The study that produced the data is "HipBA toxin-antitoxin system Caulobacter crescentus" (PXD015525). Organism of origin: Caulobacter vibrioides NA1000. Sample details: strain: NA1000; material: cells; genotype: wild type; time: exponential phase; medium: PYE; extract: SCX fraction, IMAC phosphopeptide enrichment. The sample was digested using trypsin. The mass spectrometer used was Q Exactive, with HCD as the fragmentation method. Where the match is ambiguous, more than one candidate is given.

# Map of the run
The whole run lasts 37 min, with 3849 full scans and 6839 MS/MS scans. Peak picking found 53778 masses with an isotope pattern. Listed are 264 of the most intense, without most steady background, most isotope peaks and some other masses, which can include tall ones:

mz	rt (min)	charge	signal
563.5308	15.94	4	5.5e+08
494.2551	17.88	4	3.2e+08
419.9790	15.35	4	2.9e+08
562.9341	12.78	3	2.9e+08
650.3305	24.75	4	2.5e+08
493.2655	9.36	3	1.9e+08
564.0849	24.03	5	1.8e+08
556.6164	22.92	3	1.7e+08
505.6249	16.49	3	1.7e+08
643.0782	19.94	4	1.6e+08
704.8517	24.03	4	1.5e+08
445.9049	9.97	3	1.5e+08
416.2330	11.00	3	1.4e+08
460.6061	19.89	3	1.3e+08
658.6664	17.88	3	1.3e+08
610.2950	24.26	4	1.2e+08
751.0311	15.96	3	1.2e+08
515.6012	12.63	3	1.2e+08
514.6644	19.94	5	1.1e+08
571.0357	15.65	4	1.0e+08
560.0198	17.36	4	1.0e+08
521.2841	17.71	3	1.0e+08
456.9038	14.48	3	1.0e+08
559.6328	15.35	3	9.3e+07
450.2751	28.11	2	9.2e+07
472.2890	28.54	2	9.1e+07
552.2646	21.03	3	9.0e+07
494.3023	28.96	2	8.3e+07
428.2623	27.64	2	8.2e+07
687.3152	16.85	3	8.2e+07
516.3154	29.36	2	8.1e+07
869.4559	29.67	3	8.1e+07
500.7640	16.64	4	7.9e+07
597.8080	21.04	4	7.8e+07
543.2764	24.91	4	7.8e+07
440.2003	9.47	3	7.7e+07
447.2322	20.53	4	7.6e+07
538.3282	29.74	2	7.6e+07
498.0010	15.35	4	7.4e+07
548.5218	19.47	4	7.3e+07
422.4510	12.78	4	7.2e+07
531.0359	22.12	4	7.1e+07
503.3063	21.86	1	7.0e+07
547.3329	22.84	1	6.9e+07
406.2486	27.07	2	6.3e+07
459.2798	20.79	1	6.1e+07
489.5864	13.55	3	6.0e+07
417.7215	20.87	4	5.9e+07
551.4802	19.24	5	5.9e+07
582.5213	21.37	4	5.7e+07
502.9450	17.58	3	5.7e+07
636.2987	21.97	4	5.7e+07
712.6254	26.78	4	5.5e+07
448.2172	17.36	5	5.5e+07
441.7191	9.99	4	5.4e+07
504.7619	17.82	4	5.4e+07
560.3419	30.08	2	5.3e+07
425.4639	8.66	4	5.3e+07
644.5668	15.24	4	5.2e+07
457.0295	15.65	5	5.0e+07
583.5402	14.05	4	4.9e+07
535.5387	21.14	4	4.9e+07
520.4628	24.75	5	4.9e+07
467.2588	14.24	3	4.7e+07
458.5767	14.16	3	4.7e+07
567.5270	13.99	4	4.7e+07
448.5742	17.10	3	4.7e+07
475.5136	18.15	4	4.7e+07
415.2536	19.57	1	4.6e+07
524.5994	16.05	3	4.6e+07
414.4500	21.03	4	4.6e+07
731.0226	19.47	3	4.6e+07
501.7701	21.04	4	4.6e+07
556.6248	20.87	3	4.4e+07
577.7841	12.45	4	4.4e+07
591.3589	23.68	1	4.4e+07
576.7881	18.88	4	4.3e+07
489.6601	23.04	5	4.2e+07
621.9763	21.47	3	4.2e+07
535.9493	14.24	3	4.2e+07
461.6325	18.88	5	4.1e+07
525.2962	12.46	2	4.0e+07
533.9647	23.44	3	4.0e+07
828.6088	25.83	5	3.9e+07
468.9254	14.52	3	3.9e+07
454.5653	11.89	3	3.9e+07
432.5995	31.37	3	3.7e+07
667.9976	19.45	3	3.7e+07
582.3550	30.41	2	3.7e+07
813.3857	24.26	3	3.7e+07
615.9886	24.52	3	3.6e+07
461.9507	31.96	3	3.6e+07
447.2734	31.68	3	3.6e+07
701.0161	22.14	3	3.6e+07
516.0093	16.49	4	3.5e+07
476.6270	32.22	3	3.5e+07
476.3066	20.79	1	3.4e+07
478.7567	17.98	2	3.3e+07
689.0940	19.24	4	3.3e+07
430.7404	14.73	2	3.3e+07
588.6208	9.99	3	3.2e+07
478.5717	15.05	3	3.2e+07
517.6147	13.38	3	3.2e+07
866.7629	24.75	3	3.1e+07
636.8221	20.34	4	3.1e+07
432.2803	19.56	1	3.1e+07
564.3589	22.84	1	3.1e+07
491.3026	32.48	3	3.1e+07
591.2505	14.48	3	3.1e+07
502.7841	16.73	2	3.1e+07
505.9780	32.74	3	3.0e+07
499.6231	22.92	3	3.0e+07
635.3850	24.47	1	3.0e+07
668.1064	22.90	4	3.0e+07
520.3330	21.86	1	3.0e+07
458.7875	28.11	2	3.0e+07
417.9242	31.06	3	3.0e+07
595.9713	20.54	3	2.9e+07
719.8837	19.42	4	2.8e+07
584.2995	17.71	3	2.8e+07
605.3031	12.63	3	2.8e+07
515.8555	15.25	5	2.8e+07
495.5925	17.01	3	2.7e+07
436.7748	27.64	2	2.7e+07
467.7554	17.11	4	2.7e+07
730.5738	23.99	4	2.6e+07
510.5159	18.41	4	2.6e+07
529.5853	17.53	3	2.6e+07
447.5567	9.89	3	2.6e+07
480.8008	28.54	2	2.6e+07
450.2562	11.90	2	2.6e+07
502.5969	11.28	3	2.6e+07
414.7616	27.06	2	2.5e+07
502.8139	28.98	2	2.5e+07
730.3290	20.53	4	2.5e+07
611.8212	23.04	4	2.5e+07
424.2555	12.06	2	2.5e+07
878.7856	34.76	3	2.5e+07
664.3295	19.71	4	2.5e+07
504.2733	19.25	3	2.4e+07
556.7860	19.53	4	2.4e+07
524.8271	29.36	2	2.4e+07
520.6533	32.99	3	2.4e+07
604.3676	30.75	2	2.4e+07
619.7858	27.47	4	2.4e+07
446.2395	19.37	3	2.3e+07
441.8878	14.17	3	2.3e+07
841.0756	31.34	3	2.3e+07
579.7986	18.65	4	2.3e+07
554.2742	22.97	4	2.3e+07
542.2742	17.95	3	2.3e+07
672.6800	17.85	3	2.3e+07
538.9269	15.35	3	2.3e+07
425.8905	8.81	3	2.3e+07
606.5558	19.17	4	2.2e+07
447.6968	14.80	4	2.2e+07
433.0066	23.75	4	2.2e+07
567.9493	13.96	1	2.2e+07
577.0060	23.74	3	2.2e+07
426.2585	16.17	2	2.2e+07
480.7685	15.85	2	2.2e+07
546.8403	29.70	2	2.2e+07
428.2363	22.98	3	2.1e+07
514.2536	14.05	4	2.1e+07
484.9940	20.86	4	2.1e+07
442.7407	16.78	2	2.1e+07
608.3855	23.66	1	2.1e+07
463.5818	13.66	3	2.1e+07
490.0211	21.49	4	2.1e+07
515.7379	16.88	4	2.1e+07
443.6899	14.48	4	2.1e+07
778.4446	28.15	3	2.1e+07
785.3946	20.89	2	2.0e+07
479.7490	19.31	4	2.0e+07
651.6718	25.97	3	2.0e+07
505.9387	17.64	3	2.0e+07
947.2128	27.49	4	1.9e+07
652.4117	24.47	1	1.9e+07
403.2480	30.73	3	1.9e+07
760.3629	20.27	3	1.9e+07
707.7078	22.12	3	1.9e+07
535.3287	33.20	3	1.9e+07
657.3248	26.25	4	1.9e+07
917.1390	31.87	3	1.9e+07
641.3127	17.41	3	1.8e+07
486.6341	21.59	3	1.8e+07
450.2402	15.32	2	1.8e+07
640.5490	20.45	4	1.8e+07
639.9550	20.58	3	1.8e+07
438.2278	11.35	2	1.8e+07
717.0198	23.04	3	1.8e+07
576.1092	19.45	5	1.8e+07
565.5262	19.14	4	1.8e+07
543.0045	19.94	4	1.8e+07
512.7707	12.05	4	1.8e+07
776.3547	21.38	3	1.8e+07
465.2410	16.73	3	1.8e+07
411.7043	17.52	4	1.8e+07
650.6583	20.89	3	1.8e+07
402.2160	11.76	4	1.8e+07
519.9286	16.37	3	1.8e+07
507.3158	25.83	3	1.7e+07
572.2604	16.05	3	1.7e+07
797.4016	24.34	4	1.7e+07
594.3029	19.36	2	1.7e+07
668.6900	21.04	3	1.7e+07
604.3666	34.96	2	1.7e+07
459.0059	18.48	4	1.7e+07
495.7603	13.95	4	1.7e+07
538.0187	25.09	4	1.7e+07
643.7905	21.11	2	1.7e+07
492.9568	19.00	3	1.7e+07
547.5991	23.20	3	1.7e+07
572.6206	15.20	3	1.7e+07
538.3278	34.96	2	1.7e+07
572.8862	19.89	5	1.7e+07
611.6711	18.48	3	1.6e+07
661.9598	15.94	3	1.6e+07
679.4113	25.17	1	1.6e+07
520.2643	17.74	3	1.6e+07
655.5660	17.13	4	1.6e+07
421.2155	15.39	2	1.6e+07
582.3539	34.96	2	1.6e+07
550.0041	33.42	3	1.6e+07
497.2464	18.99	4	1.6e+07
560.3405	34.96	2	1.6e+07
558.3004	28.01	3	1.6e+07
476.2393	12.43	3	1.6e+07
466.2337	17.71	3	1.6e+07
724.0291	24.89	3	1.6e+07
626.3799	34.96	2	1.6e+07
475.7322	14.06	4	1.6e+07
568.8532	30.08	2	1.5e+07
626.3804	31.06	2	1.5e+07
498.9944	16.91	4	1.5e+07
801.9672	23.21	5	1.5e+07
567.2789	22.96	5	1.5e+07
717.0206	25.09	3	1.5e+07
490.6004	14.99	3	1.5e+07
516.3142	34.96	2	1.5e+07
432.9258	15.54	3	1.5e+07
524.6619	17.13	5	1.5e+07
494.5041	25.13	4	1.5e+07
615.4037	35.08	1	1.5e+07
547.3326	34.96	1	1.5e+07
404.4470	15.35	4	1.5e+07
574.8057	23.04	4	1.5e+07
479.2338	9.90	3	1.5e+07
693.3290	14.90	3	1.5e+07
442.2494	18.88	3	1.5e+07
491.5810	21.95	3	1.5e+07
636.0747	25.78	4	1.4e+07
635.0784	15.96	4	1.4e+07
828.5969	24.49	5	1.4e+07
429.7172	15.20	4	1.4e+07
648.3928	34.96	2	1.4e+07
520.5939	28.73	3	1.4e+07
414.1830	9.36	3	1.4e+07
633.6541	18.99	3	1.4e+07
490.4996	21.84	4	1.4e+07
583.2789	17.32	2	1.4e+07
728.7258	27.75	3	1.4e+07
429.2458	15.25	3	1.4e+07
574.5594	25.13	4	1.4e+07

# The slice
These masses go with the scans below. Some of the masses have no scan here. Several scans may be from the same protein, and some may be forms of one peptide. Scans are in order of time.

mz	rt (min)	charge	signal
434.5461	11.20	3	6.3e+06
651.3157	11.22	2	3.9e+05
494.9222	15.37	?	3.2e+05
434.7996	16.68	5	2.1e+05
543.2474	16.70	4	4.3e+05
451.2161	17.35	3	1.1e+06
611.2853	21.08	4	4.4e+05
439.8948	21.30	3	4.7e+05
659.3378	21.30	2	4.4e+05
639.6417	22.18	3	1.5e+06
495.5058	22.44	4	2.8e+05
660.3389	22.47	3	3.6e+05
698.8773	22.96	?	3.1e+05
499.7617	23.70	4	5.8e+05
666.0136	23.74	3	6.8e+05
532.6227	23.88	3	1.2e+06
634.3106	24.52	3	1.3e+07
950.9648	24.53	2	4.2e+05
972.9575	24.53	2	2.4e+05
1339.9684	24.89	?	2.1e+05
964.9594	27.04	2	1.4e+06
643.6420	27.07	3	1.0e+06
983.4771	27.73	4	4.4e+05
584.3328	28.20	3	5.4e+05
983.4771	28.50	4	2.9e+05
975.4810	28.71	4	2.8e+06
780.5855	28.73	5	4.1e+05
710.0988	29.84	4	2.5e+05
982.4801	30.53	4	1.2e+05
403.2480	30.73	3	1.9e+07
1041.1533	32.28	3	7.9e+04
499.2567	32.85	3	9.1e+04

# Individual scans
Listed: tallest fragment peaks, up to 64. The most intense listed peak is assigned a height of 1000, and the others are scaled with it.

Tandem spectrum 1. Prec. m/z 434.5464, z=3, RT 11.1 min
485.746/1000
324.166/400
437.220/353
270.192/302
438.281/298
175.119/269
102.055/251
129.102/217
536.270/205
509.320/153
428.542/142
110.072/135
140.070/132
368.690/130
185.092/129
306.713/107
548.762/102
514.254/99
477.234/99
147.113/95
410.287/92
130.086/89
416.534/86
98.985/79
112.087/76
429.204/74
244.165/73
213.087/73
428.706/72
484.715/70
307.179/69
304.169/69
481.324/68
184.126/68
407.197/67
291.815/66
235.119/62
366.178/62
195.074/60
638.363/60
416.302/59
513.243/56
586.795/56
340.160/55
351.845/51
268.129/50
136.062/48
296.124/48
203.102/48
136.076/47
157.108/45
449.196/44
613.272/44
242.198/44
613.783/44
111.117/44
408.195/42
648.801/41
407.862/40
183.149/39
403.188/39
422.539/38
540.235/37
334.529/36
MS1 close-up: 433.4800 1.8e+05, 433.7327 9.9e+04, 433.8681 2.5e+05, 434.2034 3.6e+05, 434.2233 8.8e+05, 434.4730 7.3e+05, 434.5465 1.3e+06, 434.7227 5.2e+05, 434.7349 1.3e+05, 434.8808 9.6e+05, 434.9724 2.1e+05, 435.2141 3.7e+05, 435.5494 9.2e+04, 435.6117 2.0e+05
Fragment ions:
y1 +R 175.12
y4^2 +RFE 304.17
y5^2 +E 368.69
y6^2 +H 437.22
y7^2 +P 485.75
y7^3 324.17
y8^2 +T 536.27
y9^2 +T 586.80
y1-18 157.11
y6-17^2 428.71
y7-17^2 477.23
b2-18 213.09
a1 102.06
a2 203.10
p-18^3 428.54
int(PH) 235.12
immonium H 110.07
immonium R-17 112.09
y6-17^2 isotope 429.20
Best match: ETTPHERFER
P(correct): 0.99
Protein: OsmC-related redox protein (CCNA_03093, A0A0H3CDX4)

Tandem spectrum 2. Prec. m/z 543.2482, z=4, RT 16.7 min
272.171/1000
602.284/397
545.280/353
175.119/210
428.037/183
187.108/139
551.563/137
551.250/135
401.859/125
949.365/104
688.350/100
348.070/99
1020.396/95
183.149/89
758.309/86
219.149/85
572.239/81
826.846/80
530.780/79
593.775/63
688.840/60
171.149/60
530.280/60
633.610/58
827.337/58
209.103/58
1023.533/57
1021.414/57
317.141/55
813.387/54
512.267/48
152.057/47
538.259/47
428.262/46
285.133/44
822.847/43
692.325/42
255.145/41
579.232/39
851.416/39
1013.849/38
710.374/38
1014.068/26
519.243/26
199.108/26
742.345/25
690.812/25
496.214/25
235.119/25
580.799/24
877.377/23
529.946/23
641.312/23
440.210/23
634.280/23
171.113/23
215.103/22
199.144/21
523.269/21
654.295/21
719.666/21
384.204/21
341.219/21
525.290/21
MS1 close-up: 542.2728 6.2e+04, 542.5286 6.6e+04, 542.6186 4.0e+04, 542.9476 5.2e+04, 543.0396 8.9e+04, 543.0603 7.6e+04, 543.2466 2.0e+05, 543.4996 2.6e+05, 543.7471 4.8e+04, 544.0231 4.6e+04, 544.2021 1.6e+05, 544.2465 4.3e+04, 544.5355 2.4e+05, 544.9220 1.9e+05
Fragment ions:
y1 +R 175.12
y2 +P 272.17
b3 +VFH 384.20
b6 +ADA 641.31
b7 +T 742.35
b8^2 +H 440.21
b17^3 633.61
y2-17 255.15
y6-18 710.37
b15-17^2 826.85
a2 219.15
Best match: VFHADATHAFDDDRANDPR
P(correct): 0.90
Protein: Dienelactone hydrolase-related protein (CCNA_00085, A0A0H3C4G2)

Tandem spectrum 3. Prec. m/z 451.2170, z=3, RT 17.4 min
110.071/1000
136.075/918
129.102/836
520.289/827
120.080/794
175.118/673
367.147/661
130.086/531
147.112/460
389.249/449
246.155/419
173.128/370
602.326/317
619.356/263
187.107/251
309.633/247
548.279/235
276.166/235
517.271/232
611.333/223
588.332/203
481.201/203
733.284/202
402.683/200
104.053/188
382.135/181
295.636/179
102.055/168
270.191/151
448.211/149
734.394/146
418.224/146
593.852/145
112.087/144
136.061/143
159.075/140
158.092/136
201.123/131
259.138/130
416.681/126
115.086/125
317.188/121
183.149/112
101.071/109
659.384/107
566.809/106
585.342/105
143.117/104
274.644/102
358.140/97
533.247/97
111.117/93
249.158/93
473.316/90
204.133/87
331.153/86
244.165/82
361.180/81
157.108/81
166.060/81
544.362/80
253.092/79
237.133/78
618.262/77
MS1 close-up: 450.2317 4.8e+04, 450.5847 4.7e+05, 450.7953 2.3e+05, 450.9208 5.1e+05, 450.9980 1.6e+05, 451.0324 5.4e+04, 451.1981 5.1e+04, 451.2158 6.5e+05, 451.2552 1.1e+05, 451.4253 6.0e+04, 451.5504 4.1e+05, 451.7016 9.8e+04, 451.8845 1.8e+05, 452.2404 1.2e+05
Fragment ions:
y1 +R 175.12
y2 +T 276.17
y3 +I 389.25
y4 +M 520.29
y5 +V 619.36
b3 +(fo)-ESH 382.14
b4 +V 481.20
b5 +H 618.26
b5^2 309.63
b6 +D 733.28
b6^2 367.15
b7^2 +V 416.68
y1-18 157.11
y1-17 158.09
y2-17 259.14
y5-17 602.33
b6-18^2 358.14
immonium E 102.06
immonium M 104.05
immonium H 110.07
immonium R-17 112.09
Best match: (fo)-ESHVHDVMITR
P(correct): 0.85
Close rivals: something unlisted, 0.15
Protein: Inosine-5'-monophosphate dehydrogenase (guaB, A0A0H3C768)

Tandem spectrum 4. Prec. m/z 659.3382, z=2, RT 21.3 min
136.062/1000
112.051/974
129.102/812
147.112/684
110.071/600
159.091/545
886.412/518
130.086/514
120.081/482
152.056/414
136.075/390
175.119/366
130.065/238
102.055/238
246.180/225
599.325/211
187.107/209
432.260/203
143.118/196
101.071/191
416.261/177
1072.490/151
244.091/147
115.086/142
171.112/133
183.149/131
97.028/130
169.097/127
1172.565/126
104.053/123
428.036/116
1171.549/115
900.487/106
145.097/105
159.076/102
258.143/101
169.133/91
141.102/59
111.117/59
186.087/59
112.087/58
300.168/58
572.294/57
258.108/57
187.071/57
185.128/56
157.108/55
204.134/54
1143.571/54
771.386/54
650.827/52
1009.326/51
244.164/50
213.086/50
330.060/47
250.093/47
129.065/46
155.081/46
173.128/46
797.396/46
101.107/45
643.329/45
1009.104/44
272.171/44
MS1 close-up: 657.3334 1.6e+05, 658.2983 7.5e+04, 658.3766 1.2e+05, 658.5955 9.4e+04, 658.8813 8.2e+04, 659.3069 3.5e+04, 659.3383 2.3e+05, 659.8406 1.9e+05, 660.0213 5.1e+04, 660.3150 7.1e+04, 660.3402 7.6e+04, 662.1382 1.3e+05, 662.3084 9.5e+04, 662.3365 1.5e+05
Fragment ions:
y1 +K 147.11
y2 +V 246.18
y3 +W 432.26
b4 572.29
b5 +A 643.33
b6 +Q 771.39
b7 +D 886.41
b8 +W 1072.49
b9 +V 1171.55
y1-18 129.10
y1-17 130.09
a9 1143.57
p-17^2 650.83
immonium Q 101.07
immonium K 101.11
immonium R-17 112.09
immonium W 159.09
Best match: RTQWAQDWVK
P(correct): 0.99
Protein: NUP-family purine nucleoside permease (CCNA_00187, A0A0H3C3Z4)

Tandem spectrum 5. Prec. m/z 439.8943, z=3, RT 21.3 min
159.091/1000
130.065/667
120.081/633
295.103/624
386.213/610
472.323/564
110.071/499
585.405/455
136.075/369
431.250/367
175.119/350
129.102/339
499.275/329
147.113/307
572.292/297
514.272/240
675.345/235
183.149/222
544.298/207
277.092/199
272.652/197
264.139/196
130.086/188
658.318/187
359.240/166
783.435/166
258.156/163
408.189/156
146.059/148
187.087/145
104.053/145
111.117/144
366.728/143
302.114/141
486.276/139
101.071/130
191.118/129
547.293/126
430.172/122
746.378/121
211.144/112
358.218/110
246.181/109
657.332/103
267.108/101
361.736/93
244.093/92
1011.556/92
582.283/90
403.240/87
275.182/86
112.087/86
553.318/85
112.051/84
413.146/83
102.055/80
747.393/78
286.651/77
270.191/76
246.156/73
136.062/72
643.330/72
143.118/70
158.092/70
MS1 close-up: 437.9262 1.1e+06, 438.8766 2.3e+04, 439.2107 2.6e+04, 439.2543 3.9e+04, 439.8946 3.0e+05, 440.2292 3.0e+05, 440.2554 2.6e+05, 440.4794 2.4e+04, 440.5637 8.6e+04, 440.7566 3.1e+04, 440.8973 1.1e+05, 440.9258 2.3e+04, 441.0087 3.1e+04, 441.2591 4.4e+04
The same neutral mass as scan 4, at another charge and at about the same time. Shared peaks include that scan's b4, b5, y1 and y2.
Fragment ions:
y1 +K 147.11
y2 +V 246.18
y4 +DW 547.29
y5 +Q 675.35
y6 +A 746.38
b2 +RT 258.16
b3 +Q 386.21
b4 +W 572.29
b4^2 286.65
b5 +A 643.33
y1-18 129.10
y1-17 130.09
y5-18 657.33
y5-17 658.32
a3 358.22
a4 544.30
int(QDW) 430.17
immonium Q 101.07
immonium R-17 112.09
immonium W 159.09
Best match: RTQWAQDWVK
P(correct): 0.99
Protein: NUP-family purine nucleoside permease (CCNA_00187, A0A0H3C3Z4)

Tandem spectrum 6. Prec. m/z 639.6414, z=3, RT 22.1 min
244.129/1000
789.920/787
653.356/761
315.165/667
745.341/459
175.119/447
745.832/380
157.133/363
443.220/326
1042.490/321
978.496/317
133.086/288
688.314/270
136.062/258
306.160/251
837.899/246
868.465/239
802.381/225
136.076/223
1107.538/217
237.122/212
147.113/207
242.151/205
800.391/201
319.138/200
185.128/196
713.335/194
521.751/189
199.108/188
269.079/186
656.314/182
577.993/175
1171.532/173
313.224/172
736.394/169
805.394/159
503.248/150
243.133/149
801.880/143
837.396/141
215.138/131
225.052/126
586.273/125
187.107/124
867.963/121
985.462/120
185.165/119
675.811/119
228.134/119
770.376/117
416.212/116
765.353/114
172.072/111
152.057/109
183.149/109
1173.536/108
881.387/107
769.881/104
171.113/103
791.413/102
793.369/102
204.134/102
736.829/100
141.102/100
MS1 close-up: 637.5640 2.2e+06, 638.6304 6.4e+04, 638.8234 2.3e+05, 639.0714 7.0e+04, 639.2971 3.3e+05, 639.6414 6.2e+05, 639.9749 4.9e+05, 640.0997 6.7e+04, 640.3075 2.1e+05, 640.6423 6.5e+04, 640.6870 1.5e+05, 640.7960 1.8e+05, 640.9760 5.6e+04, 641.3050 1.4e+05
Fragment ions:
y1 +R 175.12
y2 +M 306.16
y3 +H 443.22
y5 +PL 653.36
y6 +M(ox) 800.39
y8 +GQ 985.46
y9 +G 1042.49
y9^2 521.75
y10 +E 1171.53
y10^2 586.27
y12^2 +GF 688.31
y13^2 +N 745.34
y14^2 +I 801.88
y15^2 +A 837.40
b3 +SGV 244.13
b4 +A 315.17
y6-64 736.39
y9-64 978.50
y10-64 1107.54
y12-64^2 656.31
y13-64^2 713.34
y13-17^2 736.83
y14-64^2 769.88
y14-17^2 793.37
y15-64^2 805.39
int(AI-28) 157.13
int(VA) 171.11
int(NG) 172.07
int(AI) 185.13
int(IN) 228.13
int(NGF) 319.14
y14-64^2 isotope 770.38
y14^2 isotope 802.38
y15^2 isotope 837.90
Best match: SGVAINGFEGGQM(ox)PLHMR
P(correct): 0.99
Protein: Large ribosomal subunit protein uL15 (rplO, B8H4F3)

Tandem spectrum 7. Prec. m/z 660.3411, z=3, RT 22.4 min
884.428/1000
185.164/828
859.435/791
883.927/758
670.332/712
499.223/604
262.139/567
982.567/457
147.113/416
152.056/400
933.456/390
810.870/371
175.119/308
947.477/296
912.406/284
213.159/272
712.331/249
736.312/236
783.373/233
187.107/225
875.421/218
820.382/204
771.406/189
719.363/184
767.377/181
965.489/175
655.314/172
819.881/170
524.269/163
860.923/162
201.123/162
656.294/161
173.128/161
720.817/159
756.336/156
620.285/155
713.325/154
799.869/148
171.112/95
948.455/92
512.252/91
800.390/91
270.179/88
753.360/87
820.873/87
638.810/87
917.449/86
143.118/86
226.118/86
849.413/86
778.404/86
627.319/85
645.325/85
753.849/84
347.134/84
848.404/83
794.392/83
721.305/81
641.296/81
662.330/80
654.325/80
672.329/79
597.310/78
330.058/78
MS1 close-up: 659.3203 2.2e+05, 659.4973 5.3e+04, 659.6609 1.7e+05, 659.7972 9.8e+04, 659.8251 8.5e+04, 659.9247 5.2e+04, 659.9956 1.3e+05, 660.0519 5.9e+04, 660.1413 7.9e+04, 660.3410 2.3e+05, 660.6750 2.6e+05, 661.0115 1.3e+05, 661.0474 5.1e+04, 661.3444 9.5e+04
Fragment ions:
y1 +K 147.11
y2 +D 262.14
y8^2 499.22
y15^2 883.93
y16^2 +V 933.46
b2 +LV 213.16
b3 +G 270.18
b9 982.57
b15^2 859.44
y6-17^2 347.13
y15-17^2 875.42
a2 185.16
p-18^3 654.33
y15^2 isotope 884.43
Best match: LVGILTNRDMRFEGDDK
P(correct): 0.90
Protein: Inosine-5'-monophosphate dehydrogenase (guaB, A0A0H3C768)
Apparently also in the isolation window: VMRPGEPPTVEAAEAM(ox)FK/3 at m/z 659.33, with y4 512.25, y5 641.30, b6 670.33, y6 712.33, y7 783.37, y8 912.41, b9 965.49

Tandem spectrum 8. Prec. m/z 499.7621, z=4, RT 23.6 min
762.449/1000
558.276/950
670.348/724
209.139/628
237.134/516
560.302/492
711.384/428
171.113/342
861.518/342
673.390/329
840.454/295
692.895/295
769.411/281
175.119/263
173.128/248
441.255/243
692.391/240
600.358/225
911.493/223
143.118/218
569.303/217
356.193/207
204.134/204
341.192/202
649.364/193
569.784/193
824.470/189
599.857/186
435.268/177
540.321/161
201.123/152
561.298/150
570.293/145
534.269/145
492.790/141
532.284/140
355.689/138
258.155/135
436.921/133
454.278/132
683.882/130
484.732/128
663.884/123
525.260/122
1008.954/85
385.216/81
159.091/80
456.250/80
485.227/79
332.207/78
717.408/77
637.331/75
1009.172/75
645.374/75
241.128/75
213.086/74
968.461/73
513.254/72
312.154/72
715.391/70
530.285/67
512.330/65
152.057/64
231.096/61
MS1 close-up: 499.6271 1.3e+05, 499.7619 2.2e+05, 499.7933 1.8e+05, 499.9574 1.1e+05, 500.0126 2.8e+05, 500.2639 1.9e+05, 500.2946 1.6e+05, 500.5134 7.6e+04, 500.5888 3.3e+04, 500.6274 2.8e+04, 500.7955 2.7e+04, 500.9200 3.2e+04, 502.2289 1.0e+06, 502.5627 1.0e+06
Fragment ions:
y2 +GK 204.13
y3 +H 341.19
y4 +L 454.28
y5 +D 569.30
y6 +T 670.35
y7 +V 769.41
y7^2 385.22
y8 +A 840.45
y9 +A 911.49
y9^2 456.25
b2 +TR 258.16
b4 +WN 558.28
b2-17 241.13
b8-18 968.46
b8-18^2 484.73
b8-17^2 485.23
b9-18^2 534.27
b10-18^2 569.78
a4 530.29
immonium W 159.09
Best match: TRWNPTETVAAVTDLHGK
P(correct): 0.99
Protein: TonB-dependent receptor (CCNA_00028, A0A0H3C5S7)
Apparently also in the isolation window: RGVGAVNGLLGEAVGK/3 at m/z 499.62, with b5 441.26, b6 540.32, y6 560.30, y7 673.39, b8 711.38, b9 824.47

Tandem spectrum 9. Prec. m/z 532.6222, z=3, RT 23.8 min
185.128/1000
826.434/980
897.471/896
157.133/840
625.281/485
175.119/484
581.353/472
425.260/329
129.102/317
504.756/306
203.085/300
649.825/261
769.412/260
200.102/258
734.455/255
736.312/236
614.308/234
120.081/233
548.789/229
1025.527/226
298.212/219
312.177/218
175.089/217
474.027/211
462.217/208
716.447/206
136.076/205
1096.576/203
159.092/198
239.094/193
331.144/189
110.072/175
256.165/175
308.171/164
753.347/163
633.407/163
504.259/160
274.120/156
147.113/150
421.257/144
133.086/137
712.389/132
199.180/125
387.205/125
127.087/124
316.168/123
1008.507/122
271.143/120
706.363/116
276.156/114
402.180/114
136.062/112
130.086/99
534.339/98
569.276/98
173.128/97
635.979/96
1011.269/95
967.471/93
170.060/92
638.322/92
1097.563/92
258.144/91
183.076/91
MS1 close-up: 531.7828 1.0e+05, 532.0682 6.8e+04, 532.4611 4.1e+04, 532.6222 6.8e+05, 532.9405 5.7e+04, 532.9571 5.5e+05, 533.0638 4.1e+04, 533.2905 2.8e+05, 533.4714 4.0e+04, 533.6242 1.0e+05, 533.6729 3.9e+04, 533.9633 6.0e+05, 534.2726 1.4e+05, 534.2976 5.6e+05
Fragment ions:
y1 +R 175.12
y2 +H 312.18
y3 +L 425.26
y5 +GV 581.35
y6 +M 712.39
y7 +G 769.41
y8 +G 826.43
y9 +A 897.47
y10 +Q 1025.53
y11 +A 1096.58
y11^2 548.79
y12^2 +M 614.31
y13^2 +A 649.83
y14^2 +I 706.36
b2 +LA 185.13
b3 +I 298.21
y10-17 1008.51
y10-17^2 504.76
a2 157.13
int(AM-28) 175.09
int(AQ) 200.10
int(AM) 203.09
int(AIA) 256.17
int(AMA) 274.12
int(IAM) 316.17
int(MAQ) 331.14
int(AIAM) 387.21
int(AMAQ) 402.18
immonium H 110.07
Best match: LAIAMAQAGGMGVLHR
P(correct): 0.99
Protein: Inosine-5'-monophosphate dehydrogenase (guaB, A0A0H3C768)

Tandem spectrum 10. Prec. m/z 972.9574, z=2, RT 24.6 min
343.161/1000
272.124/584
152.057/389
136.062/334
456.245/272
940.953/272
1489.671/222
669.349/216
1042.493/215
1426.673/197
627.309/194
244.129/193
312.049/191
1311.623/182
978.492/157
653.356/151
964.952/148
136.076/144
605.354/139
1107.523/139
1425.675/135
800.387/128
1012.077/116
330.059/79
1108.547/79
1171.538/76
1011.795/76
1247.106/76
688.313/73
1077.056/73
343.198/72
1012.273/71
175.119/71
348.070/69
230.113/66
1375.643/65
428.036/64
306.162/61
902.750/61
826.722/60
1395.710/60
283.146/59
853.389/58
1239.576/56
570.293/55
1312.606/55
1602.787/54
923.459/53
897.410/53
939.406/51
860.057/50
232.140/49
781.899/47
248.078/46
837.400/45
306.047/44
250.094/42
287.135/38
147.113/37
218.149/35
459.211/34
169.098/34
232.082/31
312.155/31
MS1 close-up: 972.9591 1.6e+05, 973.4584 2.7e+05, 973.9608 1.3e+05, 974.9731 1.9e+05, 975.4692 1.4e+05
Fragment ions:
y1 +R 175.12
y3 +HM(ox) 459.21
y5 +PL 669.35
y6 +M 800.39
y9 +GGQ 1042.49
y10 +E 1171.54
y12 +GF 1375.64
y12^2 688.31
y13 +N 1489.67
y15^2 +AI 837.40
b3 +(fo)-SGV 272.12
b4 +A 343.16
b5 +I 456.25
b6 +N 570.29
b7 +G 627.31
y5-64 605.35
y9-64 978.49
y12-64 1311.62
y13-64 1425.68
a3 244.13
p-64^2 940.95
y13-64 isotope 1426.67
Best match: (fo)-SGVAINGFEGGQMPLHM(ox)R
P(correct): 0.45
Close rivals: (fo)-SGVAINGFEGGQM(ox)PLHMR, 0.40
Positional isomers that this scan does not fully resolve.
Protein: Large ribosomal subunit protein uL15 (rplO, B8H4F3)

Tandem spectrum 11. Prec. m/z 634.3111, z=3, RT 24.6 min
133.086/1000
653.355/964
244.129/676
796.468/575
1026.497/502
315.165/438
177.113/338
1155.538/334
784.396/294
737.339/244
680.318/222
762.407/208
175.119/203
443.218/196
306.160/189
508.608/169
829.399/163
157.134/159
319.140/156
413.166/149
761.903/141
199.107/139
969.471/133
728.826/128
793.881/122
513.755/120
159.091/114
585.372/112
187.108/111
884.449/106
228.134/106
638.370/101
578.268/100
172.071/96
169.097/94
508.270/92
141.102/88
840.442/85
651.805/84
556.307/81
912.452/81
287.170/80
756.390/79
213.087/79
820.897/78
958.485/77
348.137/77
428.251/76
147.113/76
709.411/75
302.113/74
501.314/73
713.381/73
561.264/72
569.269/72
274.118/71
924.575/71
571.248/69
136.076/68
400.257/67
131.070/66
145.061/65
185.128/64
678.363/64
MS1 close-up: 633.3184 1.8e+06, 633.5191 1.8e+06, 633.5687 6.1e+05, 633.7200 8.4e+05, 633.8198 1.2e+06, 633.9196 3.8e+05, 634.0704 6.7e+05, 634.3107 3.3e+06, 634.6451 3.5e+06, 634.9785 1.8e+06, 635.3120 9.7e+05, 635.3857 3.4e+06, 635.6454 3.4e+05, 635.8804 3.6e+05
Against scan 6, the neutral mass is about 15.99 Da lighter. The peaks in common include that scan's b3, b4, y1, y2, y3 and y5. Moved by the same mass, divided by the ion's charge: scan 6's y6 to 784.40, y8 to 969.47, y9 to 1026.50, y9^2 to 513.76, y10 to 1155.54.
Fragment ions:
y1 +R 175.12
y2 +M 306.16
y3 +H 443.22
y4 +L 556.31
y5 +P 653.36
y6 +M 784.40
y7 +Q 912.45
y8 +G 969.47
y9 +G 1026.50
y9^2 513.76
y10 +E 1155.54
y10^2 578.27
y11^2 +F 651.81
y12^2 +G 680.32
y13^2 +N 737.34
y14^2 +I 793.88
y15^2 +A 829.40
b2 +SG 145.06
b3 +V 244.13
b4 +A 315.17
b5 +I 428.25
y10-18^2 569.27
y13-17^2 728.83
a4 287.17
a5 400.26
int(AI-28) 157.13
int(NG) 172.07
int(AI) 185.13
int(IN) 228.13
int(NGF) 319.14
Best match: SGVAINGFEGGQMPLHMR
P(correct): 0.99
Protein: Large ribosomal subunit protein uL15 (rplO, B8H4F3)

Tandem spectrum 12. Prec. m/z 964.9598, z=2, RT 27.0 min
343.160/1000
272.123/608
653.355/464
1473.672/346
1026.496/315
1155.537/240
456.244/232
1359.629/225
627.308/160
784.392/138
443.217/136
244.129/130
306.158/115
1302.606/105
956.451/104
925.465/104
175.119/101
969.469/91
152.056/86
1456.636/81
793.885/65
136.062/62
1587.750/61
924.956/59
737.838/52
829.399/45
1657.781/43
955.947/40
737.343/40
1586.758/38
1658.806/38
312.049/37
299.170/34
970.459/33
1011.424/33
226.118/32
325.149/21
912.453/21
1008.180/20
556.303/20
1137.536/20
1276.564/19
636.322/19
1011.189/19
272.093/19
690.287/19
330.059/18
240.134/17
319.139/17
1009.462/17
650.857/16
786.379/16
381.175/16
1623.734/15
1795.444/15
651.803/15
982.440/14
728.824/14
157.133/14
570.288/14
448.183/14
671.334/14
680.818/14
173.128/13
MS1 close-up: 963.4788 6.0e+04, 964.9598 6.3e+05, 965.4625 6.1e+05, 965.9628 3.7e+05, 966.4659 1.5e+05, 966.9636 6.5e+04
Relative to scan 11, this peptide measures about 27.99 Da heavier. The peaks in common include scan 11's y7, y8, y9, y10, y11^2, y13^2, y14^2 and y15^2. Shifted by that mass: that scan's b3 to 272.12, b4 to 343.16, b5 to 456.24.
Fragment ions:
y1 +R 175.12
y2 +M 306.16
y3 +H 443.22
y4 +L 556.30
y5 +P 653.36
y6 +M 784.39
y7 +Q 912.45
y8 +G 969.47
y9 +G 1026.50
y10 +E 1155.54
y11 +F 1302.61
y11^2 651.80
y12 +G 1359.63
y13 +N 1473.67
y13^2 737.34
y14 +I 1586.76
y14^2 793.89
y15 +A 1657.78
y15^2 829.40
b3 +(fo)-SGV 272.12
b4 +A 343.16
b5 +I 456.24
b6 +N 570.29
b7 +G 627.31
b13 1276.56
y5-17 636.32
y9-17 1009.46
y10-18 1137.54
y13-17 1456.64
y13-17^2 728.82
b4-18 325.15
a3 244.13
p-18^2 955.95
p-17^2 956.45
int(AIN) 299.17
int(NGF) 319.14
int(NGFE) 448.18
y14 isotope 1587.75
Best match: (fo)-SGVAINGFEGGQMPLHMR
P(correct): 0.90
Protein: Large ribosomal subunit protein uL15 (rplO, B8H4F3)

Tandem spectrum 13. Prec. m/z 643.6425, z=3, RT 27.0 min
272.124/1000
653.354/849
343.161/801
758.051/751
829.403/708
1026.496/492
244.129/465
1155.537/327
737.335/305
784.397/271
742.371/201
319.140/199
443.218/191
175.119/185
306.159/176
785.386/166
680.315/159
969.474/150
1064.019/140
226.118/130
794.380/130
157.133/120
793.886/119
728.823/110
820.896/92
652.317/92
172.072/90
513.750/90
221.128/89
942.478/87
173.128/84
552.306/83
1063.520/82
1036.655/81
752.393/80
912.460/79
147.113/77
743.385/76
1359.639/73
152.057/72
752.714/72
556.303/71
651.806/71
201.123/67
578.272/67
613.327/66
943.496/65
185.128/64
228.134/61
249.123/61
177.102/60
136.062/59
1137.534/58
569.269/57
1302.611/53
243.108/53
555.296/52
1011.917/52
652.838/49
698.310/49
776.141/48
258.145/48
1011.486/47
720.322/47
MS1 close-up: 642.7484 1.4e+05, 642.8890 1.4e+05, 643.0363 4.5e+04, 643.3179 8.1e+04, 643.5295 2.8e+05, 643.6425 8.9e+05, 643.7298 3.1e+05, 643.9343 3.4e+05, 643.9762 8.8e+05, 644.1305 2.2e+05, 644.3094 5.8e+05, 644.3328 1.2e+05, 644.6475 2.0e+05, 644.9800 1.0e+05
The same neutral mass as scan 12, in a different charge state and at about the same time. The peaks in common include that scan's y9, y10, y11, y11^2, y12, y13^2, y14^2 and y15^2.
Fragment ions:
y1 +R 175.12
y2 +M 306.16
y3 +H 443.22
y4 +L 556.30
y5 +P 653.35
y6 +M 784.40
y7 +Q 912.46
y8 +G 969.47
y9 +G 1026.50
y9^2 513.75
y10 +E 1155.54
y10^2 578.27
y11 +F 1302.61
y11^2 651.81
y12 +G 1359.64
y12^2 680.32
y13^2 +N 737.34
y14^2 +I 793.89
y15^2 +A 829.40
b3 +(fo)-SGV 272.12
b4 +A 343.16
y10-18 1137.53
y10-18^2 569.27
y13-17^2 728.82
y15-17^2 820.90
a3 244.13
int(AI-28) 157.13
int(NG) 172.07
int(AI) 185.13
int(IN) 228.13
int(GGQ) 243.11
int(NGF) 319.14
y14^2 isotope 794.38
Best match: (fo)-SGVAINGFEGGQMPLHMR
P(correct): 0.85
Close rivals: something unlisted, 0.15
Protein: Large ribosomal subunit protein uL15 (rplO, B8H4F3)

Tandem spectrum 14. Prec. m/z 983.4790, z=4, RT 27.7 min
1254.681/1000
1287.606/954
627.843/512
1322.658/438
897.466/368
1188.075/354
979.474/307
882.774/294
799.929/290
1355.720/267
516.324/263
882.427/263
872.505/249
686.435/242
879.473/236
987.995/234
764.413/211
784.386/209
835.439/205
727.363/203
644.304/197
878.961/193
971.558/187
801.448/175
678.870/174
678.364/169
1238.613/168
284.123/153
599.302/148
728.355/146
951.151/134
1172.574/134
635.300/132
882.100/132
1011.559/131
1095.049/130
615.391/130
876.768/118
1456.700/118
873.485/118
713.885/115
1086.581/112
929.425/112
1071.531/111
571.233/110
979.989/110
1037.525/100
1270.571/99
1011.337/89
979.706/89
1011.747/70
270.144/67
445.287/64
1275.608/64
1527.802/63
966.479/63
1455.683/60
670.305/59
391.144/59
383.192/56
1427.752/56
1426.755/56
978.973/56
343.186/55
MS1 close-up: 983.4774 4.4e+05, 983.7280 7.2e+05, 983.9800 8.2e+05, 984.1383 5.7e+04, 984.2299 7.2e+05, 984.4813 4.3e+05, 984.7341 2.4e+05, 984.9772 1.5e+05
Fragment ions:
y4 445.29
y5 +A 516.32
y6 +V 615.39
y7 +A 686.44
y8 +D 801.45
y9 +A 872.51
y10 +V 971.56
y11 +D 1086.58
y13 +PA 1254.68
y13^2 627.84
y14 +T 1355.72
y14^2 678.36
y15 +A 1426.76
y15^2 713.89
y16 +T 1527.80
y16^2 764.41
y17^2 +A 799.93
y18^2 +A 835.44
y19^2 +S 878.96
y20^2 +W(diox) 988.00
y21^2 +V 1037.53
y22^2 +D 1095.05
y24^2 +GE 1188.08
y25^2 +T 1238.61
y27^2 +PA 1322.66
y27^3 882.10
b2 +WR 343.19
b5 +AGQ 599.30
b7 +GA 727.36
b8 +G 784.39
b9 +L 897.47
b11 +SS 1071.53
b12 +T 1172.57
b13 +D 1287.61
b13^2 644.30
b15 +PA 1455.68
b15^2 728.36
b19^2 929.43
b20^2 +V 978.97
y20-17^2 979.47
b9-18 879.47
b10-18 966.48
b13-17 1270.57
b13-18^2 635.30
int(PAT) 270.14
int(DPA) 284.12
int(PADV) 383.19
int(SSTD) 391.14
int(PATGED) 571.23
y14^2 isotope 678.87
y27^3 isotope 882.43
y15 isotope 1427.75
Best match: WRAGQGAGLSSTDPATGEDVW(diox)SAATATPADVADAVAAARK
P(correct): 0.90
Protein: N-succinylglutamate 5-semialdehyde dehydrogenase 2 (astD2, Q9A7W2)

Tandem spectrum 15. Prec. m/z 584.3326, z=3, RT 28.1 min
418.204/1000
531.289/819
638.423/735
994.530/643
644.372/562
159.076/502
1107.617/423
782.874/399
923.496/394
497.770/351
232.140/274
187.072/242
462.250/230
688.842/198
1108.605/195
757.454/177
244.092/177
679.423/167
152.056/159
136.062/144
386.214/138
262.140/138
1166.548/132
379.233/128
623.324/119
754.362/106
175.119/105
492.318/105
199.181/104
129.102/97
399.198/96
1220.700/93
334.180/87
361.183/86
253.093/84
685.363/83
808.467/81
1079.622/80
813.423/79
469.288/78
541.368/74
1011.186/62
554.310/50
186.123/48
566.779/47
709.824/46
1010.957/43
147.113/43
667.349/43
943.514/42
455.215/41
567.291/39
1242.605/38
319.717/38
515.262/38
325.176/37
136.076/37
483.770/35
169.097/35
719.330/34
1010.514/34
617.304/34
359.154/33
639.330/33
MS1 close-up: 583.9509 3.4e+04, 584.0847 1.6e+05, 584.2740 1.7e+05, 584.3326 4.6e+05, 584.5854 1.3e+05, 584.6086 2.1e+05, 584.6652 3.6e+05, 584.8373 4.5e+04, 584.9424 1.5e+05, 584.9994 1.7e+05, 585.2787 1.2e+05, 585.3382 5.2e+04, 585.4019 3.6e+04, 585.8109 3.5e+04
Fragment ions:
y1 +R 175.12
y2 +G 232.14
y3 +E 361.18
y4 +G 418.20
y5 +L 531.29
y6 +L 644.37
y7 +L 757.45
y7^2 379.23
y9 +DA 943.51
b4 469.29
b6 +PI 679.42
b7 +E 808.47
b8 +D 923.50
b8^2 462.25
b9 +A 994.53
b9^2 497.77
b10 +L 1107.62
b10^2 554.31
b11 +L 1220.70
a2 186.12
a10 1079.62
int(DA-28) 159.08
int(DA) 187.07
int(GEG) 244.09
int(PIED) 455.22
int(PIEDAL) 639.33
Best match: NVRVPIEDALLLGEGR
P(correct): 0.99
Protein: Acyl-CoA dehydrogenase (CCNA_00726, A0A0H3C5E8)

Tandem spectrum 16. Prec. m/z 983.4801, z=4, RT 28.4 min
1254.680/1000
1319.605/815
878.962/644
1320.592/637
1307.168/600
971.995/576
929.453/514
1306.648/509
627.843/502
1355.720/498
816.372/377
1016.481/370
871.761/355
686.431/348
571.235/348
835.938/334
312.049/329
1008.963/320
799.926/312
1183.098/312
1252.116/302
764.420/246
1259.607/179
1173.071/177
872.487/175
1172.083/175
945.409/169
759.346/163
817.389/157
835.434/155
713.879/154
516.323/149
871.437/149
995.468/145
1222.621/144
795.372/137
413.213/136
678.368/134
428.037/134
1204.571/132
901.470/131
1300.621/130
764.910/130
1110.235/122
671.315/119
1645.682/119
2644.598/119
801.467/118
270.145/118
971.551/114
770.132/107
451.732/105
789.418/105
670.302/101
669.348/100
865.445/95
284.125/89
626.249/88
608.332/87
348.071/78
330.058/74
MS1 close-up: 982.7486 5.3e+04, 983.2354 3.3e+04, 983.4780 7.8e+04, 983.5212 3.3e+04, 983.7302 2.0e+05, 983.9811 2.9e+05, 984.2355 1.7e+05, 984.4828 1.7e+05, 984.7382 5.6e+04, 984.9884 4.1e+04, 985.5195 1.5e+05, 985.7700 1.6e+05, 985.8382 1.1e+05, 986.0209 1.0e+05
The same precursor as scan 14. A modification may sit on another residue here, which would move the fragments between the two sites. Shared peaks include scan 14's y13^2, y14, y14^2, y15^2, y16^2, y17^2, y18^2 and y19^2.
Fragment ions:
y5 516.32
y7 +AV 686.43
y8 +D 801.47
y9 +A 872.49
y10 +V 971.55
y13 +PAD 1254.68
y13^2 627.84
y14 +T 1355.72
y14^2 678.37
y15^2 +A 713.88
y16^2 +T 764.42
y17^2 +A 799.93
y18^2 +A 835.43
y19^2 +S 878.96
y20^2 +W 972.00
y24^2 1172.08
y25^2 +T 1222.62
y27^2 +PA 1306.65
y27^3 871.44
b7 759.35
b8 +G 816.37
b9 +L 929.45
b10 +S 1016.48
b12 +ST 1204.57
b13 +D 1319.61
b19^2 945.41
b6-18 670.30
int(PAT) 270.15
int(DPA) 284.13
int(PATGED) 571.24
Best match: W(diox)RAGQGAGLSSTDPATGEDVWSAATATPADVADAVAAARK
P(correct): 0.80
Close rivals: something unlisted, 0.20
Protein: N-succinylglutamate 5-semialdehyde dehydrogenase 2 (astD2, Q9A7W2), if the peptide is right

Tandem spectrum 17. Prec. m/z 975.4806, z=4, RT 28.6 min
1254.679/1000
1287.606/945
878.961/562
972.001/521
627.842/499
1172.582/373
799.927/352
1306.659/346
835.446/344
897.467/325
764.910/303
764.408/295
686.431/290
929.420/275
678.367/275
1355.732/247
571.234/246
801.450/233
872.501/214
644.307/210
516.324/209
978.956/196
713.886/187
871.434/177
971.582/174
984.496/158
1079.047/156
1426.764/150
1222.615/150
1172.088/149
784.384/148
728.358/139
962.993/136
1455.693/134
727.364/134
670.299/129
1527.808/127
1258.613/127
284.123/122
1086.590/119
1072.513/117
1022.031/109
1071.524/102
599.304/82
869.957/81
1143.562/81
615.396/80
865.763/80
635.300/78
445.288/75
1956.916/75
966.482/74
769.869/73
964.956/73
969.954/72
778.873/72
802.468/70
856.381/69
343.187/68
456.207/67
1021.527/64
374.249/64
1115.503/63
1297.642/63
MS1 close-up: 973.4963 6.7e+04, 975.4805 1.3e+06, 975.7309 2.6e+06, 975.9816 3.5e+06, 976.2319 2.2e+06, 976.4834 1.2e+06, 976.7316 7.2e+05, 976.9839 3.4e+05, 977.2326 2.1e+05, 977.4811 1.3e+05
Against scan 14, the neutral mass is about 31.99 Da lighter. The peaks in common include scan 14's y14^2, y15, y15^2, y16, y16^2, y17^2, y18^2 and y19^2. Moved by the same mass, divided by the ion's charge: scan 14's y20^2 to 972.00, y21^2 to 1021.53, y22^2 to 1079.05, y24^2 to 1172.09, y25^2 to 1222.62.
Fragment ions:
y3 +ARK 374.25
y4 +A 445.29
y5 +A 516.32
y6 +V 615.40
y7 +A 686.43
y8 +D 801.45
y9 +A 872.50
y11 +DV 1086.59
y13 +PA 1254.68
y13^2 627.84
y14 +T 1355.73
y14^2 678.37
y15 +A 1426.76
y15^2 713.89
y16 +T 1527.81
y16^2 764.41
y17^2 +A 799.93
y18^2 +A 835.45
y19^2 +S 878.96
y20^2 +W 972.00
y21^2 +V 1021.53
y22^2 +D 1079.05
y23^2 +E 1143.56
y24^2 +G 1172.09
y25^2 +T 1222.62
y27^2 +PA 1306.66
y27^3 871.43
b2 +WR 343.19
b5 +AGQ 599.30
b7 +GA 727.36
b8 +G 784.38
b9 +L 897.47
b10 +S 984.50
b11 +S 1071.52
b12 +T 1172.58
b13 +D 1287.61
b13^2 644.31
b15 +PA 1455.69
b15^2 728.36
b16^2 +T 778.87
b19^2 +GED 929.42
b20 +V 1956.92
b20^2 978.96
b22^2 +WS 1115.50
y19-18^2 869.96
y20-18^2 962.99
y27-18^2 1297.64
b10-18 966.48
b13-18^2 635.30
b16-18^2 769.87
b20-18^2 969.95
int(DPA) 284.12
int(PATGE) 456.21
int(PATGED) 571.23
y16^2 isotope 764.91
y21^2 isotope 1022.03
Best match: WRAGQGAGLSSTDPATGEDVWSAATATPADVADAVAAARK
P(correct): 0.99
Protein: N-succinylglutamate 5-semialdehyde dehydrogenase 2 (astD2, Q9A7W2)

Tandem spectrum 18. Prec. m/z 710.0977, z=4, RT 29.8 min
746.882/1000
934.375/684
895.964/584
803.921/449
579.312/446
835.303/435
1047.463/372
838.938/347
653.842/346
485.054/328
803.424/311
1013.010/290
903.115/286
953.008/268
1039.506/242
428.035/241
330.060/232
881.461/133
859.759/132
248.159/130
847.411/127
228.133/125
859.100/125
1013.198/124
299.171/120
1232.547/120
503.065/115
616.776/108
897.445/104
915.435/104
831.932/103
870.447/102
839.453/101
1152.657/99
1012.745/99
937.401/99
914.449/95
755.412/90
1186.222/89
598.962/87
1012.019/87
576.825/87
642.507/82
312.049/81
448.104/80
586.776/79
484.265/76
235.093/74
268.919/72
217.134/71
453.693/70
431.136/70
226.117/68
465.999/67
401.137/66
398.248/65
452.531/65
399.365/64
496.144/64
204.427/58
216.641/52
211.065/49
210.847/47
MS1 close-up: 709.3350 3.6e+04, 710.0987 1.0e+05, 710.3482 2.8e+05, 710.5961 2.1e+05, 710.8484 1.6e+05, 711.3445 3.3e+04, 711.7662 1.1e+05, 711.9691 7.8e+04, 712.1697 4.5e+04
Fragment ions:
y2 +TK 248.16
y5 +PFS 579.31
y12^2 653.84
y13^2 +W 746.88
y14^2 +L 803.42
y15^2 +A 838.94
y16^2 +N 895.96
y23^3 859.10
b7 835.30
b8 +V 934.38
b9 +L 1047.46
b11 +NA 1232.55
b11^2 616.78
a2 235.09
int(LN) 228.13
int(LNA) 299.17
y14^2 isotope 803.92
Best match: MMDDRDAVLNALWADRASNLPFSTK
P(correct): 0.90
Protein: Endolytic murein transglycosylase (mltG, A0A0H3C7B6)

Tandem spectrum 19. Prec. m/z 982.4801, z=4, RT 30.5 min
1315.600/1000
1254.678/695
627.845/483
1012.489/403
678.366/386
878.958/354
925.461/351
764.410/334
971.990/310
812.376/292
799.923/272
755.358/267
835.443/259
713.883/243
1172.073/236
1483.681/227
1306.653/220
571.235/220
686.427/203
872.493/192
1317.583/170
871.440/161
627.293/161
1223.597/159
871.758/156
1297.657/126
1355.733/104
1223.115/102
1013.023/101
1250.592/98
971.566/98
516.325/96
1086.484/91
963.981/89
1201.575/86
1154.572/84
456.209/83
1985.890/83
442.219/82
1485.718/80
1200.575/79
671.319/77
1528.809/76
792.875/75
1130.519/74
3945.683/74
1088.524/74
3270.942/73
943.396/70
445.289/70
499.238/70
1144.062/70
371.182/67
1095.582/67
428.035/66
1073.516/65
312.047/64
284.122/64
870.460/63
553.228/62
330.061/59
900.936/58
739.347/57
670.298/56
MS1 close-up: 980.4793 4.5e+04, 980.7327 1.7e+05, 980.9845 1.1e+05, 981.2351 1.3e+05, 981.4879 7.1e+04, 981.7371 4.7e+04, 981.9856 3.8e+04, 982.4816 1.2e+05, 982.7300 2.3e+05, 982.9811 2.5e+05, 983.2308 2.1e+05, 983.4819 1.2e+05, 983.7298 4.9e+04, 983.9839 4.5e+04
Relative to scan 17, this peptide measures about 28.00 Da heavier. Recurring here: that scan's y16^2, y17^2, y18^2, y19^2, y20^2, y24^2, y27^2 and y27^3. Shifted by that mass: that scan's b2 to 371.18, b5 to 627.29, b7 to 755.36, b8 to 812.38, b9 to 925.46.
Fragment ions:
y4 445.29
y5 +A 516.33
y7 +AV 686.43
y9 +AD 872.49
y10 +V 971.57
y13 +PAD 1254.68
y13^2 627.85
y14 +T 1355.73
y14^2 678.37
y15^2 +A 713.88
y16^2 +T 764.41
y17^2 +A 799.92
y18^2 +A 835.44
y19^2 +S 878.96
y20^2 +W 971.99
y24^2 1172.07
y27^2 +PAT 1306.65
y27^3 871.44
b2 +(fo)-WR 371.18
b3 +A 442.22
b4 +G 499.24
b5 +Q 627.29
b7 +GA 755.36
b8 +G 812.38
b9 +L 925.46
b10 +S 1012.49
b12 +ST 1200.58
b13 +D 1315.60
b15 +PA 1483.68
b16^2 +T 792.88
y19-17^2 870.46
y21-17^2 1013.02
y27-18^2 1297.66
int(DPA) 284.12
int(PATGE) 456.21
int(PATGED) 571.24
b12 isotope 1201.58
Best match: (fo)-WRAGQGAGLSSTDPATGEDVWSAATATPADVADAVAAARK
P(correct): 0.85
Close rivals: something unlisted, 0.15
Protein: N-succinylglutamate 5-semialdehyde dehydrogenase 2 (astD2, Q9A7W2)

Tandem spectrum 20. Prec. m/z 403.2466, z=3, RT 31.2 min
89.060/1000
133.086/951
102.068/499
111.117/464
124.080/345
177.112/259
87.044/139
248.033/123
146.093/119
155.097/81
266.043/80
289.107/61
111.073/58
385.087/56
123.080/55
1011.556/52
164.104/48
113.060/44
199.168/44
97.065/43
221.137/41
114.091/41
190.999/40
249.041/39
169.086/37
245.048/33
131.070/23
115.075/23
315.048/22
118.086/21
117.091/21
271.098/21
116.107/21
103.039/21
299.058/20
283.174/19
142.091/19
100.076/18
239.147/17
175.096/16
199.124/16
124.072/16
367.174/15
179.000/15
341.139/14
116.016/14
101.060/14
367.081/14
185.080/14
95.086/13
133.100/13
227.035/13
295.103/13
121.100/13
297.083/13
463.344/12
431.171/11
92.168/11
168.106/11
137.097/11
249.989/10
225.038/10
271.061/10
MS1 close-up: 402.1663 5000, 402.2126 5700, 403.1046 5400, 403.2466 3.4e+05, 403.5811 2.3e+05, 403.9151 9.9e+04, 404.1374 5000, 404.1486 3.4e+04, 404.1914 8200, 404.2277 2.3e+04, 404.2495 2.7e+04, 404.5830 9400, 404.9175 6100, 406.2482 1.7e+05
Fragment ions: nothing assigned
Best match: unknown

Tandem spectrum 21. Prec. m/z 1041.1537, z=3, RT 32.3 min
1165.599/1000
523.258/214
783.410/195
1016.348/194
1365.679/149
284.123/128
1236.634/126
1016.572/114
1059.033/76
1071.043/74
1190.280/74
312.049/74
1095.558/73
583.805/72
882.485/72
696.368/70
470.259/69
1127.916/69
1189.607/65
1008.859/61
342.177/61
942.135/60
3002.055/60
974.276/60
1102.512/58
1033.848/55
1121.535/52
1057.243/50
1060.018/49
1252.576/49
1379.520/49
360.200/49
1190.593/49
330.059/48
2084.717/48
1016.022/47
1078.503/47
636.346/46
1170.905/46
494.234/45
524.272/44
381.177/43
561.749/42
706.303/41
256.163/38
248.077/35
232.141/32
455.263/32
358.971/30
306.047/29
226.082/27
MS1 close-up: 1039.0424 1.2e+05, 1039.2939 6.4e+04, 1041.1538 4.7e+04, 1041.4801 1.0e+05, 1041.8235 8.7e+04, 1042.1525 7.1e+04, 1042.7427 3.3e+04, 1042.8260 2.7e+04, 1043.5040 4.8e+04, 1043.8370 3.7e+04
Fragment ions:
y2 +GR 232.14
y3 +Q 360.20
y4 +Y 523.26
y5 +L 636.35
y6 +F 783.41
y7 +V 882.49
y10 +PGE 1165.60
y11 +A 1236.63
y12 +E 1365.68
b3 +AIA 256.16
b6 +AGA 455.26
b9-18 696.37
b13-18 1102.51
int(PGE) 284.12
Best match: AIAAGASTAMMGSMFAGTEEAPGEVFLYQGR
P(correct): 0.90
Protein: Inosine-5'-monophosphate dehydrogenase (guaB, A0A0H3C768)

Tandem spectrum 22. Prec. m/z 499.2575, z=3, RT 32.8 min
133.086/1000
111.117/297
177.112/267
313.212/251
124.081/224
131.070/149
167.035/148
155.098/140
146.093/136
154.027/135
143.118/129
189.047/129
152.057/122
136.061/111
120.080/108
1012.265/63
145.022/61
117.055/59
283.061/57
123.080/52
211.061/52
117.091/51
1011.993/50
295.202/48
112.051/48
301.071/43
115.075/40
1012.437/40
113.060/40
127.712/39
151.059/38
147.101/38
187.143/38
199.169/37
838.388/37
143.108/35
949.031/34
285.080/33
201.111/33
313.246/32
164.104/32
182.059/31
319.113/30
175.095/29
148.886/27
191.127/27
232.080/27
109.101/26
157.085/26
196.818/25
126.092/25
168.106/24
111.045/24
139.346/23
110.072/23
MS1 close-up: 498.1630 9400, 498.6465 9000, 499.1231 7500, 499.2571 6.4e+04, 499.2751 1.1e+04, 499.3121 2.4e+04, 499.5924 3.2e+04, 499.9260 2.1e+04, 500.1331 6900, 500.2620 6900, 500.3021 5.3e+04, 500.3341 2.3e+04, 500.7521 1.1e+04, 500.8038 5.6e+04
Fragment ions: nothing assigned
Best match: unknown

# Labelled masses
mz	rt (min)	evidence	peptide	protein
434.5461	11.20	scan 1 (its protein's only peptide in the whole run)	ETTPHERFER	OsmC-related redox protein (A0A0H3CDX4) (rests on one peptide)
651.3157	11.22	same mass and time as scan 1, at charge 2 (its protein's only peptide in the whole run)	ETTPHERFER	OsmC-related redox protein (A0A0H3CDX4) (rests on one peptide)
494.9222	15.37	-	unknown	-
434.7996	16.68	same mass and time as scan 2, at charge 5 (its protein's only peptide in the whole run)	VFHADATHAFDDDRANDPR	Dienelactone hydrolase-related protein (A0A0H3C4G2) (rests on one peptide)
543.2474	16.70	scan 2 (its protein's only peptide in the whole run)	VFHADATHAFDDDRANDPR	Dienelactone hydrolase-related protein (A0A0H3C4G2) (rests on one peptide)
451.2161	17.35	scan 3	(fo)-ESHVHDVMITR	guaB
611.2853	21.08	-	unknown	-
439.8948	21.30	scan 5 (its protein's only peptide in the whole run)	RTQWAQDWVK	NUP-family purine nucleoside permease (A0A0H3C3Z4) (rests on one peptide)
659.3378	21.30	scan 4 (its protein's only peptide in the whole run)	RTQWAQDWVK	NUP-family purine nucleoside permease (A0A0H3C3Z4) (rests on one peptide)
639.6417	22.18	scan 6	SGVAINGFEGGQM(ox)PLHMR	rplO
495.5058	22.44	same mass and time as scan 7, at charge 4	LVGILTNRDMRFEGDDK	guaB
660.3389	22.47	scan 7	LVGILTNRDMRFEGDDK	guaB
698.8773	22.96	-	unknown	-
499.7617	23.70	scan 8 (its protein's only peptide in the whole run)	TRWNPTETVAAVTDLHGK	TonB-dependent receptor (A0A0H3C5S7) (rests on one peptide)
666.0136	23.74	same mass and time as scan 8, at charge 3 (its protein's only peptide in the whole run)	TRWNPTETVAAVTDLHGK	TonB-dependent receptor (A0A0H3C5S7) (rests on one peptide)
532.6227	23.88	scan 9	LAIAMAQAGGMGVLHR	guaB
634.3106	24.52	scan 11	SGVAINGFEGGQMPLHMR	rplO
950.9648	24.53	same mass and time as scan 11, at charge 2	SGVAINGFEGGQMPLHMR	rplO
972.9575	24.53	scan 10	(fo)-SGVAINGFEGGQMPLHM(ox)R (site uncertain)	rplO
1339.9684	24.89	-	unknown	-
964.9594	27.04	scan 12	(fo)-SGVAINGFEGGQMPLHMR	rplO
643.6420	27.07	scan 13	(fo)-SGVAINGFEGGQMPLHMR	rplO
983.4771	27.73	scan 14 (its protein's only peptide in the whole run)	WRAGQGAGLSSTDPATGEDVW(diox)SAATATPADVADAVAAARK	astD2 (rests on one peptide)
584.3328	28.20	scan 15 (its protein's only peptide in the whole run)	NVRVPIEDALLLGEGR	Acyl-CoA dehydrogenase (A0A0H3C5E8) (rests on one peptide)
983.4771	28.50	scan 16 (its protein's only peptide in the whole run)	W(diox)RAGQGAGLSSTDPATGEDVWSAATATPADVADAVAAARK (uncertain)	astD2, if the peptide is right (rests on one peptide)
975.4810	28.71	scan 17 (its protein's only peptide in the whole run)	WRAGQGAGLSSTDPATGEDVWSAATATPADVADAVAAARK	astD2 (rests on one peptide)
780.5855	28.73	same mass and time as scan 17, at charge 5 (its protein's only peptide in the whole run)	WRAGQGAGLSSTDPATGEDVWSAATATPADVADAVAAARK	astD2 (rests on one peptide)
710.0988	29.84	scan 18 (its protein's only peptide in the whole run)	MMDDRDAVLNALWADRASNLPFSTK	mltG (rests on one peptide)
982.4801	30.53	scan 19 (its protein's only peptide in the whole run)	(fo)-WRAGQGAGLSSTDPATGEDVWSAATATPADVADAVAAARK	astD2 (rests on one peptide)
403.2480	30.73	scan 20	unknown	-
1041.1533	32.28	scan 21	AIAAGASTAMMGSMFAGTEEAPGEVFLYQGR	guaB
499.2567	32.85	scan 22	unknown	-

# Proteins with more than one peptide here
- Scans 3, 7, 9 and 21: 4 peptides of Inosine-5'-monophosphate dehydrogenase (guaB, A0A0H3C768). These scans cover residues 55-70, 129-145, 348-378 and 468-478 of its 487 residues.